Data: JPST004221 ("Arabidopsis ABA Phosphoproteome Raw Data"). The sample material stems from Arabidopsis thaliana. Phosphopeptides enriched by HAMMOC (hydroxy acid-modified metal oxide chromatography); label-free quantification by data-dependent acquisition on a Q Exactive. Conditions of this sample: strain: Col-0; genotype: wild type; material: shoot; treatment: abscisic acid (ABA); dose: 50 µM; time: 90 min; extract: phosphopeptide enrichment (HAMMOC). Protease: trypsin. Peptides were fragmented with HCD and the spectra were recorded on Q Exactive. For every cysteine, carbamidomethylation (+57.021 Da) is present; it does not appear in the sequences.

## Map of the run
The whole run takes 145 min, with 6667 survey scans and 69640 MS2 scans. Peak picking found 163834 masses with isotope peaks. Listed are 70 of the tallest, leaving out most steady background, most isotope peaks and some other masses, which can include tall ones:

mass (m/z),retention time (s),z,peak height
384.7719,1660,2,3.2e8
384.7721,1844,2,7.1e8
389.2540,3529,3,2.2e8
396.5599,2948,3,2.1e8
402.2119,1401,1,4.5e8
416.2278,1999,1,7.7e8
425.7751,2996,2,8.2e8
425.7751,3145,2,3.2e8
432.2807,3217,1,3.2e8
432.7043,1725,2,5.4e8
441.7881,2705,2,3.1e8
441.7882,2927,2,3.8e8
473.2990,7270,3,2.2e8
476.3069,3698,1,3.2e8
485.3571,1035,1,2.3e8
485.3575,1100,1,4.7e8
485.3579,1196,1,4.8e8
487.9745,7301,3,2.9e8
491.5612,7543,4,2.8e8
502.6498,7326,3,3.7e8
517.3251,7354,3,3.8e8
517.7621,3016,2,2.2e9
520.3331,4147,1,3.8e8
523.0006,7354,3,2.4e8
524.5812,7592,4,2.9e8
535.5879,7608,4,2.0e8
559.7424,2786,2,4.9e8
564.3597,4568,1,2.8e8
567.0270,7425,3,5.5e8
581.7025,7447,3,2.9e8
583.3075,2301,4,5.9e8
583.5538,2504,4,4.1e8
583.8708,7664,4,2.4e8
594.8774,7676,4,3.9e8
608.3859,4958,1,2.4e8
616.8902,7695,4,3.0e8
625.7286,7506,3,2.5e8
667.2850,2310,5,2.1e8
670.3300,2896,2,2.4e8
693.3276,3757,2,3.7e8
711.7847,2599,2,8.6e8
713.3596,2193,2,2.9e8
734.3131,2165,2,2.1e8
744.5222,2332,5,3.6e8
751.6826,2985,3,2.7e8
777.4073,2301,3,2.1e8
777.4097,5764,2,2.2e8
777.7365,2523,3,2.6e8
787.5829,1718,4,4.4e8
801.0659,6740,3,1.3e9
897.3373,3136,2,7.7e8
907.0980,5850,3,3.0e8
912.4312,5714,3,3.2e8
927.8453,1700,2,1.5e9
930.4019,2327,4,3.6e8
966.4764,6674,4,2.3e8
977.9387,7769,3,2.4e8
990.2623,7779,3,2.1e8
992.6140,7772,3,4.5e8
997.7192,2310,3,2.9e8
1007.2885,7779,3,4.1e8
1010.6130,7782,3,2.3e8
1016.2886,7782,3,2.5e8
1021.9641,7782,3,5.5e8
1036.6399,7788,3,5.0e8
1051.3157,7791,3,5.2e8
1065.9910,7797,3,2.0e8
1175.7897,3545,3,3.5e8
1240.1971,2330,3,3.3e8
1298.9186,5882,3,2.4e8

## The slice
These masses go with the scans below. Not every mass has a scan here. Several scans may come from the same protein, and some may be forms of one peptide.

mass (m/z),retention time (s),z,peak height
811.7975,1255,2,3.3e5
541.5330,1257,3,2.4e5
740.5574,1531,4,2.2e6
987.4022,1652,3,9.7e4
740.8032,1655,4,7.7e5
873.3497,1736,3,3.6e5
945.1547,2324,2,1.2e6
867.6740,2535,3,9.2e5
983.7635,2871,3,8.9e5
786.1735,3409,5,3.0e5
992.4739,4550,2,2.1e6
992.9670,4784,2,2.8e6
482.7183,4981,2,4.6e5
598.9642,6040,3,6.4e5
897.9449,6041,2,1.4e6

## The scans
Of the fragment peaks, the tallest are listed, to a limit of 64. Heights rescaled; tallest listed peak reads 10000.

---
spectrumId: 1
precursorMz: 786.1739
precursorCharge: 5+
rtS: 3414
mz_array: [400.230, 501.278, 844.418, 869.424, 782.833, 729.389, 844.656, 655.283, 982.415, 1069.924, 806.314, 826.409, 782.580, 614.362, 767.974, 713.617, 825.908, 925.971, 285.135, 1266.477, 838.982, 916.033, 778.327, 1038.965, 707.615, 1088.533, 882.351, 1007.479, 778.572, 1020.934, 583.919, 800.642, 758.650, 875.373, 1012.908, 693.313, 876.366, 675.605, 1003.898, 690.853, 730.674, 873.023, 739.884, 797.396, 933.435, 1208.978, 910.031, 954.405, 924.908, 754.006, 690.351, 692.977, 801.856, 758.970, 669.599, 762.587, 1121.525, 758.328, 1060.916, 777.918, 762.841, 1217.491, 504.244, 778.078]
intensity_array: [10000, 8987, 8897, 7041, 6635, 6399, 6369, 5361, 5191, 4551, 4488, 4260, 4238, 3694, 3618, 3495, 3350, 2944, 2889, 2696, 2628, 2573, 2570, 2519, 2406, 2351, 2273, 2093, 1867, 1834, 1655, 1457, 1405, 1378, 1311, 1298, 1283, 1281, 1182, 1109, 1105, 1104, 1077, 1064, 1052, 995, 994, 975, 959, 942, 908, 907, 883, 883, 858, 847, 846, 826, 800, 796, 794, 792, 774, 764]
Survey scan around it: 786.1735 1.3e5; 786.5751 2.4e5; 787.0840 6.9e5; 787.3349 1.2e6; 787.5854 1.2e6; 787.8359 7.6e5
Match: SST(ph)PTRRPVHGSDSGM(ox)VDILSGDVYKPQGNSSSQGVK (confidence 25%) / SSTPTRRPVHGS(ph)DSGM(ox)VDILSGDVYKPQGNSSSQGVK (confidence 20%) / SSTPTRRPVHGSDS(ph)GM(ox)VDILSGDVYKPQGNSSSQGVK (confidence 15%) / SS(ph)TPTRRPVHGSDSGM(ox)VDILSGDVYKPQGNSSSQGVK (confidence 10%) / something else (confidence 30%)
The site of the modification is ambiguous.
Fragment ions (best match): b16³⁺ = 583.919; b18³⁺ = 655.283; y13²⁺ = 690.351; y13²⁺ iso1 = 690.853; b19³⁺ = 692.977; b19³⁺ iso1 = 693.313; b20³⁺ = 730.674; y14²⁺ = 739.884; y15²⁺ = 797.396; b15²⁺ = 801.856; y16²⁺ = 825.908; y16²⁺ iso1 = 826.409; y17²⁺ = 869.424; b16²⁺ = 875.373; b17²⁺ = 924.908; y18²⁺ = 925.971; b18-H3PO4²⁺ = 933.435; b18²⁺ = 982.415; b19²⁺ = 1038.965; y11 = 1088.533

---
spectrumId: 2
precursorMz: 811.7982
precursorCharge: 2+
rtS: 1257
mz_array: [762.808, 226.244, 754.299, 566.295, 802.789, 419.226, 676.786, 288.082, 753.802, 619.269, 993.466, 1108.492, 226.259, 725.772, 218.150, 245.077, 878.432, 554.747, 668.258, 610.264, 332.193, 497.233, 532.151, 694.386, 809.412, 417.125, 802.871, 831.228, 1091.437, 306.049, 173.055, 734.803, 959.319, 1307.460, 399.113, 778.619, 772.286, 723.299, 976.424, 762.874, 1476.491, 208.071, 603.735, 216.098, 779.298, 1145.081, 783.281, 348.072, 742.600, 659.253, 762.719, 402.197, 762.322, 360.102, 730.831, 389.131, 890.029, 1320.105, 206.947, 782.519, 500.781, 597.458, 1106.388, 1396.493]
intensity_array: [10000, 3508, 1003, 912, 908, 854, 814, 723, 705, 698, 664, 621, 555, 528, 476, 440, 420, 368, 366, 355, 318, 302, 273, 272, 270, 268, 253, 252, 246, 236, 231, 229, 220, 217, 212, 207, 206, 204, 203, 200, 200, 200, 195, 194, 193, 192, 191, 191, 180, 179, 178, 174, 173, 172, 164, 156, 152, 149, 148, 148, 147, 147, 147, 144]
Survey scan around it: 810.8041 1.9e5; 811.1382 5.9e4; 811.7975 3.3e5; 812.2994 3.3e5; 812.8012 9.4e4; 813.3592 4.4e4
Match: GDDEDDS(ph)DKFSNAK (confidence 99%)
Fragment ions: b2 = 173.055; y2 = 218.150; internal DE = 245.077; b3 = 288.082; y3 = 332.193; internal DDE = 360.102; a4 = 389.131; b4-H2O = 399.113; y4-NH3 = 402.197; b4 = 417.125; y4 = 419.226; y9-H3PO4²⁺ = 497.233; b5 = 532.151; y10-H3PO4²⁺ = 554.747; y5 = 566.295; y10²⁺ = 603.735; y11-H3PO4²⁺ = 619.269; y11-H2O²⁺ = 659.253; y11²⁺ = 668.258; y12-H3PO4²⁺ = 676.786; y6 = 694.386; y12²⁺ = 725.772; p-H3PO4²⁺ = 762.808; y13²⁺ = 783.281; p-H2O²⁺ = 802.789; y7 = 809.412; b8-H3PO4 = 831.228; y8-H3PO4 = 878.432; b9-H3PO4 = 959.319; y9-H3PO4 = 993.466; y9 = 1091.437; b10-H3PO4 = 1106.388; y10-H3PO4 = 1108.492; b12-H3PO4 = 1307.460; b13 = 1476.491

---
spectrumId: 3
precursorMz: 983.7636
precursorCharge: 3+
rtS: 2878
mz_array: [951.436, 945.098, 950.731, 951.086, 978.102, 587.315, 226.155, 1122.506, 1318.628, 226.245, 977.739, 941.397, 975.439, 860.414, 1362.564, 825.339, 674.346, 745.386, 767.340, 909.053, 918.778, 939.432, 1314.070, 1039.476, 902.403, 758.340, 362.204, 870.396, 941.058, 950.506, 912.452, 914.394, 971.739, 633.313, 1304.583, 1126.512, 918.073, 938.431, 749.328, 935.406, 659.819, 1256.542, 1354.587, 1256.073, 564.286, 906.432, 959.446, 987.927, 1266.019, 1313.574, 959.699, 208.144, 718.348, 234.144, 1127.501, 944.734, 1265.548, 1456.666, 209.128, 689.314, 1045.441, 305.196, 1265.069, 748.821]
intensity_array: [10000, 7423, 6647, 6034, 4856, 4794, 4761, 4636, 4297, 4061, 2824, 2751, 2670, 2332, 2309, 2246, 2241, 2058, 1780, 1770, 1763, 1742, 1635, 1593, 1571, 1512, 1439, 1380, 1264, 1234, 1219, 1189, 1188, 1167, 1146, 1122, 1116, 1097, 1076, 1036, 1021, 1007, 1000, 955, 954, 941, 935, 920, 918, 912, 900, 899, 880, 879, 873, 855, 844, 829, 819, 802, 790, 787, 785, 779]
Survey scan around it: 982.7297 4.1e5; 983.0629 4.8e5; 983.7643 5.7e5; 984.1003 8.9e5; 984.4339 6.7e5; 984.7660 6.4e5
Match: KPPPPPPHTSSSS(ph)SS(ph)PVFDDASPQQSK (confidence 15%) / KPPPPPPHTS(ph)SSSSS(ph)PVFDDASPQQSK (confidence 15%) / KPPPPPPHTSS(ph)SSSS(ph)PVFDDASPQQSK (confidence 15%) / KPPPPPPHTSSS(ph)SSS(ph)PVFDDASPQQSK (confidence 10%) / something else (confidence 45%)
The site of the modification is ambiguous.
Fragment ions (best match): b2-H2O = 208.144; b2-NH3 = 209.128; b2 = 226.155; y2 = 234.144; b3-H2O = 305.196; y3 = 362.204; y5 = 587.315; y12²⁺ = 659.819; y6 = 674.346; b13²⁺ = 689.314; y7 = 745.386; b15-H3PO4²⁺ = 767.340; y8 = 860.414; b17²⁺ = 914.394; y26³⁺ = 941.058; y26³⁺ iso1 = 941.397; y9 = 975.439; b18²⁺ = 987.927; b19²⁺ = 1045.441; y10 = 1122.506; y25-H3PO4²⁺ = 1313.574; y25-H3PO4²⁺ iso1 = 1314.070; y12 = 1318.628; y25²⁺ = 1362.564

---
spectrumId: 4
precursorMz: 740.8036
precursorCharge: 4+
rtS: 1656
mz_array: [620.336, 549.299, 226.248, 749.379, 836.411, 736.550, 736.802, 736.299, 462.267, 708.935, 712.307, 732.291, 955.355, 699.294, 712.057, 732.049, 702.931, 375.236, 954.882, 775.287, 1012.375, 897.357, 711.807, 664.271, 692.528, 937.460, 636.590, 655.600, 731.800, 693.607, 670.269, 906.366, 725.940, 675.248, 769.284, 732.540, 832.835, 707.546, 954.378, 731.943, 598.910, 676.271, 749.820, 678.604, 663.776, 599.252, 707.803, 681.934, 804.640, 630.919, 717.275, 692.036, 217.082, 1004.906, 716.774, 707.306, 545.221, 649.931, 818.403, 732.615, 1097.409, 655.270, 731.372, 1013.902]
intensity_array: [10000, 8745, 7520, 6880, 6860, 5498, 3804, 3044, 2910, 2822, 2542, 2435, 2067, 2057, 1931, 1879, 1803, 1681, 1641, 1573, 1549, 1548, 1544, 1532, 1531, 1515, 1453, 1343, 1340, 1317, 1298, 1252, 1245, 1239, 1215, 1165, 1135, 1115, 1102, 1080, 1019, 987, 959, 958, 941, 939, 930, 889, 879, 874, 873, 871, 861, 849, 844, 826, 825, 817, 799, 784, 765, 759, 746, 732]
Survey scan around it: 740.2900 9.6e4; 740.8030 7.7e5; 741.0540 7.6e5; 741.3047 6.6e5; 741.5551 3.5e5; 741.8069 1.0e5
Match: KEN(deam)GDHKEEEEATS(ph)DENTSEASSSLR (confidence 90%)
Fragment ions: internal SE = 217.082; y3 = 375.236; y4 = 462.267; b5 = 545.221; y5 = 549.299; b10²⁺ = 599.252; y6 = 620.336; b11²⁺ = 663.776; b6-H2O = 664.271; b17³⁺ = 675.248; b12²⁺ = 699.294; b18³⁺ = 708.935; y7-H2O = 731.372; p-H2O⁴⁺ = 736.299; p-NH3⁴⁺ = 736.550; p-NH3⁴⁺ iso1 = 736.802; y7 = 749.379; b13²⁺ = 749.820; b21³⁺ = 804.640; y8-H2O = 818.403; y8 = 836.411; b16-H3PO4²⁺ = 906.366; y9 = 937.460; b16²⁺ = 955.355; b17²⁺ = 1012.375; b18-H3PO4²⁺ = 1013.902; b19-H2O²⁺ = 1097.409

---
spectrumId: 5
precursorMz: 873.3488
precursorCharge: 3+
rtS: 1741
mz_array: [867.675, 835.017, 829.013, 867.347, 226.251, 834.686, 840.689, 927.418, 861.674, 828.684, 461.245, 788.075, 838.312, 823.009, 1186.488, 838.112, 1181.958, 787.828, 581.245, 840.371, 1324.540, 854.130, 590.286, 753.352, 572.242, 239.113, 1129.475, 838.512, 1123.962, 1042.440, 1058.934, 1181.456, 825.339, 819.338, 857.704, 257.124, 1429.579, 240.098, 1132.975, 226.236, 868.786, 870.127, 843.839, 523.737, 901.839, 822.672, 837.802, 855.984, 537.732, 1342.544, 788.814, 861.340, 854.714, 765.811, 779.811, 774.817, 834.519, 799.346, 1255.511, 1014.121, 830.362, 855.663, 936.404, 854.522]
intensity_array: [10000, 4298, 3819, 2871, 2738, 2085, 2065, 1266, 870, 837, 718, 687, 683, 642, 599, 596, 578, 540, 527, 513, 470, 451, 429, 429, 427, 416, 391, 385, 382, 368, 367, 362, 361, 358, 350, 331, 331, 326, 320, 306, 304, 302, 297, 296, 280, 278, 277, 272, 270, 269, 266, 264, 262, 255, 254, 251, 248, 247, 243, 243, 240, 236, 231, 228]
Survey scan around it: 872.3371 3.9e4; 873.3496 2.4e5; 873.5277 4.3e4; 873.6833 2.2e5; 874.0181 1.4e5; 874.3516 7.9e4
Match: QQFFEHHHSSS(ph)GSDSSYEGQTR (confidence 60%) / QQFFEHHHSS(ph)SGSDSSYEGQTR (confidence 25%) / QQFFEHHHS(ph)SSGSDSSYEGQTR (confidence 10%)
The site of the modification is ambiguous.
Fragment ions (best match): b2-H2O = 239.113; b2-NH3 = 240.098; b2 = 257.124; y4 = 461.245; b8-NH3²⁺ = 537.732; b9-NH3²⁺ = 581.245; y5 = 590.286; y6 = 753.352; b13²⁺ = 788.814; b6-H2O = 799.346; b14-NH3²⁺ = 837.802; y7 = 840.371; p-H3PO4³⁺ = 840.689; p-H2O³⁺ = 867.347; p-NH3³⁺ = 867.675; y8 = 927.418; b7-H2O = 936.404; y9 = 1042.440; b19-H3PO4²⁺ = 1058.934; y10 = 1129.475; y20²⁺ = 1181.456; y20²⁺ iso1 = 1181.958; y11 = 1186.488; y12-H3PO4 = 1255.511; y13-H3PO4 = 1342.544; y14-H3PO4 = 1429.579

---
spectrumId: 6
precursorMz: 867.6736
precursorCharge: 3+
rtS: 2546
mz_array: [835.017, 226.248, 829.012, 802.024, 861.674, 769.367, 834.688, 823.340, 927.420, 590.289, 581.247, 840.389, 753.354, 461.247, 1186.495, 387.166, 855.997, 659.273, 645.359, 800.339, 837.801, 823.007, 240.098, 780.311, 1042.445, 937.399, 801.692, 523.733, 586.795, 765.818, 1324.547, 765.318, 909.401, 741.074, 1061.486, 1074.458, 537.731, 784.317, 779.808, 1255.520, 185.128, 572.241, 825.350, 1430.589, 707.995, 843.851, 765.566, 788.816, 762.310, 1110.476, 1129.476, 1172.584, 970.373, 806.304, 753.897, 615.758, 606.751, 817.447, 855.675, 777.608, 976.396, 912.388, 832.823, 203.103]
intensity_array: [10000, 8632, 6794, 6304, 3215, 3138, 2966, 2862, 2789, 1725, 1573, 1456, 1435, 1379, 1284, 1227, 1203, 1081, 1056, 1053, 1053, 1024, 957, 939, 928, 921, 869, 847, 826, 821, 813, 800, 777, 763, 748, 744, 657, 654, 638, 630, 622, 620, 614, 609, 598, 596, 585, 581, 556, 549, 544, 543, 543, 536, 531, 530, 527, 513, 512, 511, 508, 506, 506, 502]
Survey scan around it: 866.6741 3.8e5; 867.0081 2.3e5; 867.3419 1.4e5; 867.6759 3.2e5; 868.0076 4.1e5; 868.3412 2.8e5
Match: (pyro)-QQFFEHHHSS(ph)SGSDSSYEGQTR (confidence 40%) / (pyro)-QQFFEHHHS(ph)SSGSDSSYEGQTR (confidence 35%) / (pyro)-QQFFEHHHSSS(ph)GSDSSYEGQTR (confidence 20%)
The site of the modification is ambiguous.
Fragment ions (best match): b2 = 240.098; b3 = 387.166; y4 = 461.247; b8²⁺ = 537.731; b9-H2O²⁺ = 572.241; b9²⁺ = 581.247; y5 = 590.289; b10-H3PO4²⁺ = 615.758; b11-H3PO4²⁺ = 659.273; y6 = 753.354; b14-H3PO4²⁺ = 788.816; b6 = 800.339; y15²⁺ = 832.823; p-H3PO4³⁺ = 835.017; b14²⁺ = 837.801; y7 = 840.389; p-H2O³⁺ = 861.674; y8-H2O = 909.401; y8 = 927.420; b7 = 937.399; y9 = 1042.445; b8 = 1074.458; y10 = 1129.476; y11 = 1186.495; y12-H2O = 1255.520

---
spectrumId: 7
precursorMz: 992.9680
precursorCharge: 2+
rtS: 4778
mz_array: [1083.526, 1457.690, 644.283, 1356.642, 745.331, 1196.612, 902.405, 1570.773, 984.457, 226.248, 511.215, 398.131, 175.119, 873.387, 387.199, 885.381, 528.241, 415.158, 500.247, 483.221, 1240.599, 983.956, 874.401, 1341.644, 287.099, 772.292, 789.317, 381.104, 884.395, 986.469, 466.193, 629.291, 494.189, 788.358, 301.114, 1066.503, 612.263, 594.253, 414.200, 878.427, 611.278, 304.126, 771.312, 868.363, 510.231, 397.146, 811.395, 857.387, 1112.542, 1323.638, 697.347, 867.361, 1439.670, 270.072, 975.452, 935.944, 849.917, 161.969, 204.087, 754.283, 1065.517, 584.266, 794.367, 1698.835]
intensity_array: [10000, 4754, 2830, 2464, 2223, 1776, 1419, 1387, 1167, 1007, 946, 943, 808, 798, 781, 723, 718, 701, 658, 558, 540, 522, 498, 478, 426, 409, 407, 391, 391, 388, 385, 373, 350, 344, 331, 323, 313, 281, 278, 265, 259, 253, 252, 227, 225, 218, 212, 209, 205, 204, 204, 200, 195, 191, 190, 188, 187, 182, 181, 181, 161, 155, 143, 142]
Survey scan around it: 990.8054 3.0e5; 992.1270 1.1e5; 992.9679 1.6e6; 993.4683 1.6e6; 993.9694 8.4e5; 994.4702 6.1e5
Match: NN(deam)GQITCLPLQTPCPDR (confidence 98%)
Fragment ions: y1 = 175.119; b3-NH3 = 270.072; b3 = 287.099; internal N(deam)GQ = 301.114; y3 = 387.199; b4-H2O = 397.146; b4-NH3 = 398.131; internal N(deam)GQI = 414.200; b4 = 415.158; a5 = 500.247; b5-H2O = 510.231; b5-NH3 = 511.215; b5 = 528.241; b6-H2O = 611.278; b6-NH3 = 612.263; b6 = 629.291; y5 = 644.283; y6 = 745.331; b7-H2O = 771.312; b7-NH3 = 772.292; b7 = 789.317; y14²⁺ = 849.917; y7 = 873.387; y15²⁺ = 878.427; b8-H2O = 884.395; b8-NH3 = 885.381; b8 = 902.405; y16²⁺ = 935.944; p-H2O²⁺ = 983.956; p-NH3²⁺ = 984.457; y8 = 986.469; y9-H2O = 1065.517; y9-NH3 = 1066.503; y9 = 1083.526; b10 = 1112.542; y10 = 1196.612; b11 = 1240.599; b12-H2O = 1323.638; b12 = 1341.644; y11 = 1356.642; y12-H2O = 1439.670; y12 = 1457.690; y13 = 1570.773; y14 = 1698.835

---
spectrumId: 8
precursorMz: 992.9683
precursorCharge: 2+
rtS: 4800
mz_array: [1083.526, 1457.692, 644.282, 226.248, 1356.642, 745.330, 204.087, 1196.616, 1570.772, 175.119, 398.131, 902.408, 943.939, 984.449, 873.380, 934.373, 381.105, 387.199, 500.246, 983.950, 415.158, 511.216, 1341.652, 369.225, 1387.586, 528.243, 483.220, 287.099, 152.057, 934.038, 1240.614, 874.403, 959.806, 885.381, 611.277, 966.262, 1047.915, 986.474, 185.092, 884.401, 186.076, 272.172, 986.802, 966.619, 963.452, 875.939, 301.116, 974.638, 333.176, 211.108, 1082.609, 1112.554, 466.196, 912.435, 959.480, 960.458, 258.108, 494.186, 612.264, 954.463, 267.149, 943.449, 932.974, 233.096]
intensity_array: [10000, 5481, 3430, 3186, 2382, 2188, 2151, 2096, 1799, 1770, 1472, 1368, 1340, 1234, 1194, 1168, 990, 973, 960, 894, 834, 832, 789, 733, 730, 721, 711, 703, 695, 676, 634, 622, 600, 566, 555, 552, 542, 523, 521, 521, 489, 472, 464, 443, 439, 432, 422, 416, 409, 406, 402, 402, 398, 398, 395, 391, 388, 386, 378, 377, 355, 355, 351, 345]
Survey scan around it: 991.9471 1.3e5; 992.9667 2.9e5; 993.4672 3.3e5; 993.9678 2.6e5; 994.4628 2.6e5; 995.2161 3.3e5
The same precursor as scan 7 and at about the same time. Recurring here: scan 7's y5, y6, y8, y9, y10, y11, y12 and y13.
Match: NN(deam)GQITCLPLQTPCPDR (confidence 95%)
Fragment ions: y1 = 175.119; b3 = 287.099; internal N(deam)GQ = 301.116; y3 = 387.199; b4-NH3 = 398.131; b4 = 415.158; a5 = 500.246; b5-NH3 = 511.216; b5 = 528.243; b6-H2O = 611.277; b6-NH3 = 612.264; y5 = 644.282; y6 = 745.330; b8-H2O = 884.401; b8-NH3 = 885.381; b8 = 902.408; p-NH3²⁺ = 984.449; y8 = 986.474; y9 = 1083.526; y10 = 1196.616; b12 = 1341.652; y11 = 1356.642; y12 = 1457.692; y13 = 1570.772

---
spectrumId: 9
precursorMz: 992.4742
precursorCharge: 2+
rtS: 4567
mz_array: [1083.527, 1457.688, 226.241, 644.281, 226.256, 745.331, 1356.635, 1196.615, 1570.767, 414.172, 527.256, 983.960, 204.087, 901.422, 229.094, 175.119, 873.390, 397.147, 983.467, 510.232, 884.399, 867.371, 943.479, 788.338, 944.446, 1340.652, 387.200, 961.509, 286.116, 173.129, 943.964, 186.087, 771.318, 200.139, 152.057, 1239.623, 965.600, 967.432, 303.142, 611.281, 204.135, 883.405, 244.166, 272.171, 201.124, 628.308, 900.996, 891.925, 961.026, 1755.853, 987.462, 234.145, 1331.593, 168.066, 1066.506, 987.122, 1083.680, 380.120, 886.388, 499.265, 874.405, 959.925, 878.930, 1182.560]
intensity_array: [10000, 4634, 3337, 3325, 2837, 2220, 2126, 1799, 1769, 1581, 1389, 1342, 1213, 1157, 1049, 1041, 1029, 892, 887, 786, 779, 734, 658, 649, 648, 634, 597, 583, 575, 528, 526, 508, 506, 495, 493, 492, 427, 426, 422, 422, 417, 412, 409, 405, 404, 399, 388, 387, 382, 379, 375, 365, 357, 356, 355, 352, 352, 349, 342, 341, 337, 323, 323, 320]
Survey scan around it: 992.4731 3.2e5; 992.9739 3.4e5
Compared with scan 7, the neutral mass is about 0.99 Da lighter. Shared peaks include scan 7's y5, y6, y7, y9, y10, y11, y12 and y13. Moved by the same mass: that scan's b3 to 286.116, b4 to 414.172, b5 to 527.256, b6 to 628.308, b7 to 788.338.
Match: NNGQITCLPLQTPCPDR (confidence 99%)
Fragment ions: y1 = 175.119; internal GQ = 186.087; b2 = 229.094; b3 = 286.116; y3 = 387.200; b4-NH3 = 397.147; b4 = 414.172; a5 = 499.265; b5-NH3 = 510.232; b5 = 527.256; b6-NH3 = 611.281; b6 = 628.308; y5 = 644.281; y6 = 745.331; b7-NH3 = 771.318; b7 = 788.338; y7 = 873.390; b8-H2O = 883.405; b8-NH3 = 884.399; b8 = 901.422; p-H2O²⁺ = 983.467; p-NH3²⁺ = 983.960; y9-NH3 = 1066.506; y9 = 1083.527; y10 = 1196.615; b11 = 1239.623; b12 = 1340.652; y11 = 1356.635; y12 = 1457.688; y13 = 1570.767; y15 = 1755.853

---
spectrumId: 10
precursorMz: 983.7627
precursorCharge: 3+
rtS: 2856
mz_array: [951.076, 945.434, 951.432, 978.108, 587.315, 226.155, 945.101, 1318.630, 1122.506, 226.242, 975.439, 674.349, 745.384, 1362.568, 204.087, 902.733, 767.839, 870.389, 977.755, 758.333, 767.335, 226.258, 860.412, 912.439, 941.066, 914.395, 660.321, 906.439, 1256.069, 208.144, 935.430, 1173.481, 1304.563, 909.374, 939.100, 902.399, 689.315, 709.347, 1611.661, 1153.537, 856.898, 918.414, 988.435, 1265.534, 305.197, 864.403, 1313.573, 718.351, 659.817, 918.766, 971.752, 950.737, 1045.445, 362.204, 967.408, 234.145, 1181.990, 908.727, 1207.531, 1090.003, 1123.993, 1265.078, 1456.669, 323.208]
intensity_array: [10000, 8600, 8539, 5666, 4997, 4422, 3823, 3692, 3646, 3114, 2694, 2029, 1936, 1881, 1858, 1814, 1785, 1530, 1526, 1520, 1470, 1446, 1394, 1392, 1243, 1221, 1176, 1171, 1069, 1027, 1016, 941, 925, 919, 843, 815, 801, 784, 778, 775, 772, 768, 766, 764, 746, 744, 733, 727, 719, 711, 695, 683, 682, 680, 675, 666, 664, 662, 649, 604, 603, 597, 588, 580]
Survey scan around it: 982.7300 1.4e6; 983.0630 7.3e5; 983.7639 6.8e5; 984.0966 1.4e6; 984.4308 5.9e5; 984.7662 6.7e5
Match: KPPPPPPHTSSSS(ph)SS(ph)PVFDDASPQQSK (confidence 15%) / KPPPPPPHTS(ph)SSSSS(ph)PVFDDASPQQSK (confidence 15%) / KPPPPPPHTSS(ph)SSSS(ph)PVFDDASPQQSK (confidence 15%) / KPPPPPPHTSSS(ph)SSS(ph)PVFDDASPQQSK (confidence 10%) / something else (confidence 45%)
The site of the modification is ambiguous.
Fragment ions (best match): b2-H2O = 208.144; b2 = 226.155; y2 = 234.145; b3-H2O = 305.197; b3 = 323.208; y3 = 362.204; y5 = 587.315; y12²⁺ = 659.817; y6 = 674.349; b13²⁺ = 689.315; y7 = 745.384; b15-H3PO4²⁺ = 767.335; b15-H3PO4²⁺ iso1 = 767.839; y8 = 860.412; b17²⁺ = 914.395; y26³⁺ = 941.066; y9 = 975.439; p-H2O³⁺ = 977.755; b19²⁺ = 1045.445; y10 = 1122.506; b22-NH3²⁺ = 1173.481; b22²⁺ = 1181.990; y25-H3PO4²⁺ = 1313.573; y12 = 1318.630; y25²⁺ = 1362.568

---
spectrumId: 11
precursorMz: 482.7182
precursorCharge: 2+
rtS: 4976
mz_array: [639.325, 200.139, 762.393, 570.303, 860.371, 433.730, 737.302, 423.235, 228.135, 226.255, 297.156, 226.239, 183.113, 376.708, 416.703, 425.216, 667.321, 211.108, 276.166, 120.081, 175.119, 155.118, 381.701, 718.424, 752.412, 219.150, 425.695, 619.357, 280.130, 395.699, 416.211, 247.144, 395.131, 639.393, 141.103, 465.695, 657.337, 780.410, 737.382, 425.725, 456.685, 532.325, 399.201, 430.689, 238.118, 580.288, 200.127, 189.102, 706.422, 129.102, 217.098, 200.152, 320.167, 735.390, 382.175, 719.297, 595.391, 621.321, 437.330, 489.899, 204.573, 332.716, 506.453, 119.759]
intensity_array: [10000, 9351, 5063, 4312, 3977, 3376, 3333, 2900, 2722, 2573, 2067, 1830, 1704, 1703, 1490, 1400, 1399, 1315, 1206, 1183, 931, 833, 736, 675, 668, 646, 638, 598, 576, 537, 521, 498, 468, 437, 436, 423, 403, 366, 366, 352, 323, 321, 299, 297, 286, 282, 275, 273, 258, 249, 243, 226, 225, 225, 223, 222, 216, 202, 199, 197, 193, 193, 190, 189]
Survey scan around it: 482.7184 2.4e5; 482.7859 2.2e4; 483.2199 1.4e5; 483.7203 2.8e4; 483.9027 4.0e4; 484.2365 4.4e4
Match: NLS(ph)FFTR (confidence 99%)
Fragment ions: immonium F = 120.081; y1 = 175.119; a2 = 200.139; b2-NH3 = 211.108; b2 = 228.135; y2 = 276.166; b3-H3PO4 = 297.156; y5-H3PO4²⁺ = 320.167; y6-H3PO4²⁺ = 376.708; b3 = 395.131; y3 = 423.235; y6²⁺ = 425.695; p-H3PO4²⁺ = 433.730; y4 = 570.303; y5-H3PO4 = 639.325; y5-H2O = 719.297; y5 = 737.302; y6-H3PO4 = 752.412

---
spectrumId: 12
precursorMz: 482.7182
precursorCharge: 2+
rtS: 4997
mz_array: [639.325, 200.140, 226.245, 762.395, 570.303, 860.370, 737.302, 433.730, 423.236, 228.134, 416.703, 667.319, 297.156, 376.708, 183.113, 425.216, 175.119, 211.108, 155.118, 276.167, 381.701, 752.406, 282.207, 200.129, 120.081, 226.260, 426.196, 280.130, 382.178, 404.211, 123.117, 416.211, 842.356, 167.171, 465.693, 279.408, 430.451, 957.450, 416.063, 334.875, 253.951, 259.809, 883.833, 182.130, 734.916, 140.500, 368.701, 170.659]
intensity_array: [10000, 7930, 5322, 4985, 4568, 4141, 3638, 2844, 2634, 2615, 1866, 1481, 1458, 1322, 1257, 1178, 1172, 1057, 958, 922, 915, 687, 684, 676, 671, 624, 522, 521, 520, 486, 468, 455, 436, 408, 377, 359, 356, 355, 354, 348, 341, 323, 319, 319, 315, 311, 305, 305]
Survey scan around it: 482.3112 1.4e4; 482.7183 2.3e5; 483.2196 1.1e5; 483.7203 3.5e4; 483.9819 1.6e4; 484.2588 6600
Same precursor as scan 11 and at about the same time. Shared peaks include scan 11's b2, y1, y2, y3, y4 and y5.
Match: NLS(ph)FFTR (confidence 99%)
Fragment ions: immonium F = 120.081; y1 = 175.119; a2 = 200.140; b2-NH3 = 211.108; b2 = 228.134; y2 = 276.167; b3-H3PO4 = 297.156; y6-H3PO4²⁺ = 376.708; y3 = 423.236; p-H3PO4²⁺ = 433.730; y4 = 570.303; y5-H3PO4 = 639.325; y5 = 737.302; y6-H3PO4 = 752.406

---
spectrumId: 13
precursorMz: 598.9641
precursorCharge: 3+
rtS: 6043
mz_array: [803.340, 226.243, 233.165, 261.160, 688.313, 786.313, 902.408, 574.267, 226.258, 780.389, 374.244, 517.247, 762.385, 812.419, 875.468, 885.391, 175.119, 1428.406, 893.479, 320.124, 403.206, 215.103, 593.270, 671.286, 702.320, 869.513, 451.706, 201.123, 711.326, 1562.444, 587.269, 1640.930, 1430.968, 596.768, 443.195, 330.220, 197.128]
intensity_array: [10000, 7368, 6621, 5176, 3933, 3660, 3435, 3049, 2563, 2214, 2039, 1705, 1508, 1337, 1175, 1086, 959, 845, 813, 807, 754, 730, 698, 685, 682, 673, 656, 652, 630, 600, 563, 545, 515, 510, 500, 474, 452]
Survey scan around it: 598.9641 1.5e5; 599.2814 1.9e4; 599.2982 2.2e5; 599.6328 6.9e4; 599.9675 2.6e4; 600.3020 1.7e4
Match: LFIFGDSLVDNGNNNR (confidence 99%)
Fragment ions: y1 = 175.119; internal SL = 201.123; internal VD = 215.103; a2 = 233.165; b2 = 261.160; internal FGD = 320.124; b3 = 374.244; y3 = 403.206; y8-NH3²⁺ = 443.195; y8²⁺ = 451.706; y4 = 517.247; y5 = 574.267; y6-NH3 = 671.286; y6 = 688.313; y13-H2O²⁺ = 702.320; y13²⁺ = 711.326; b7-H2O = 762.385; b7 = 780.389; y7-NH3 = 786.313; y7 = 803.340; b8-H2O = 875.468; b8 = 893.479; y8 = 902.408

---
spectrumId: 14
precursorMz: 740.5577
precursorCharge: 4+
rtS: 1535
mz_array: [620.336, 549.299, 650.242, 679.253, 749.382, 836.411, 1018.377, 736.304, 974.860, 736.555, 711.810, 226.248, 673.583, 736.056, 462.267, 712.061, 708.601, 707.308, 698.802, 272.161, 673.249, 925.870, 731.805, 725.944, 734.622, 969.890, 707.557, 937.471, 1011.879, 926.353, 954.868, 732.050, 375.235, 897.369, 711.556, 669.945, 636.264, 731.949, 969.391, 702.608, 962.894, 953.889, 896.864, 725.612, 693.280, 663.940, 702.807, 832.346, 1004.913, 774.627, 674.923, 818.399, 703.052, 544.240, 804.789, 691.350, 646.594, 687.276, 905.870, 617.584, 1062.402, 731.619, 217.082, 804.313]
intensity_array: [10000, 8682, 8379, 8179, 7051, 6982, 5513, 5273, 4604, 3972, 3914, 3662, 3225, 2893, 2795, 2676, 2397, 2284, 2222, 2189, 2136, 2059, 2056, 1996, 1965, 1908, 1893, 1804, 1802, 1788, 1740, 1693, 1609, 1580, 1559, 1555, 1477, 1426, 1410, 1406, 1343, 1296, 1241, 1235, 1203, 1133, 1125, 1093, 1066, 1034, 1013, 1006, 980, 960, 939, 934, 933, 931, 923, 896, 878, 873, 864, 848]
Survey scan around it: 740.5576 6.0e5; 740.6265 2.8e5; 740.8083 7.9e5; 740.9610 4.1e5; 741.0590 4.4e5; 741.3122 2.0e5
Compared with scan 4, this peptide measures about 0.98 Da lighter. Recurring here: that scan's y3, y4, y5, y6, y7, y8 and y9. Shifted by that mass, divided by the ion's charge: scan 4's b5 to 544.240, b12²⁺ to 698.802, b16²⁺ to 954.868, b17²⁺ to 1011.879, b17³⁺ to 674.923.
Match: KENGDHKEEEEATS(ph)DENTSEASSSLR (confidence 60%) / KENGDHKEEEEAT(ph)SDENTSEASSSLR (confidence 30%)
The site of the modification is ambiguous.
Fragment ions (best match): y3 = 375.235; y4 = 462.267; b5 = 544.240; y5 = 549.299; y6 = 620.336; b17³⁺ = 674.923; b12²⁺ = 698.802; b18³⁺ = 708.601; p-H2O⁴⁺ = 736.056; p-NH3⁴⁺ = 736.304; p-NH3⁴⁺ iso1 = 736.555; y7 = 749.382; b21³⁺ = 804.313; y8-H2O = 818.399; y8 = 836.411; b16-H3PO4²⁺ = 905.870; y9 = 937.471; b16²⁺ = 954.868; b17-H3PO4²⁺ = 962.894; b17²⁺ = 1011.879; b18²⁺ = 1062.402

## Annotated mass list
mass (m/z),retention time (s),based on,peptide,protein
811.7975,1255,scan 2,GDDEDDS(ph)DKFSNAK,hypothetical protein (A0A7G2DZ50)
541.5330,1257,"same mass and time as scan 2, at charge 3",GDDEDDS(ph)DKFSNAK,hypothetical protein (A0A7G2DZ50)
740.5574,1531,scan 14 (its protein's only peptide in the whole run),KENGDHKEEEEATS(ph)DENTSEASSSLR (site uncertain),NFYA4 (rests on one peptide)
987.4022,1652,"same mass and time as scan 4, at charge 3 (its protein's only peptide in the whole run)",KEN(deam)GDHKEEEEATS(ph)DENTSEASSSLR,NFYA4 (rests on one peptide)
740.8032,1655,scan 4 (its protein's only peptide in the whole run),KEN(deam)GDHKEEEEATS(ph)DENTSEASSSLR,NFYA4 (rests on one peptide)
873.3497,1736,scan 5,QQFFEHHHSSS(ph)GSDSSYEGQTR (site uncertain),TOL4
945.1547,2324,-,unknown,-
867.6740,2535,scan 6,(pyro)-QQFFEHHHSS(ph)SGSDSSYEGQTR (site uncertain),TOL4
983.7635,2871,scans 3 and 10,KPPPPPPHTSSSS(ph)SS(ph)PVFDDASPQQSK (only a guess),"TOL4, if the peptide is right"
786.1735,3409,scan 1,SST(ph)PTRRPVHGSDSGM(ox)VDILSGDVYKPQGNSSSQGVK (only a guess),"TOL4, if the peptide is right"
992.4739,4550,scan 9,NNGQITCLPLQTPCPDR,hypothetical protein (A0A7G2DZ50)
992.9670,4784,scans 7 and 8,NN(deam)GQITCLPLQTPCPDR,hypothetical protein (A0A7G2DZ50)
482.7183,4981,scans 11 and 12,NLS(ph)FFTR,hypothetical protein (A0A7G2DZ50)
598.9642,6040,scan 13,LFIFGDSLVDNGNNNR,hypothetical protein (A0A7G2DZ50)
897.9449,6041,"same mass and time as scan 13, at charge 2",LFIFGDSLVDNGNNNR,hypothetical protein (A0A7G2DZ50)

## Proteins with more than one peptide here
- Scans 2, 7, 8, 9, 11, 12 and 13: 4 peptides of hypothetical protein (AT9943_LOCUS2847, A0A7G2DZ50). These scans cover residues 15-28, 102-108, 146-161 and 424-440 of its 481 residues.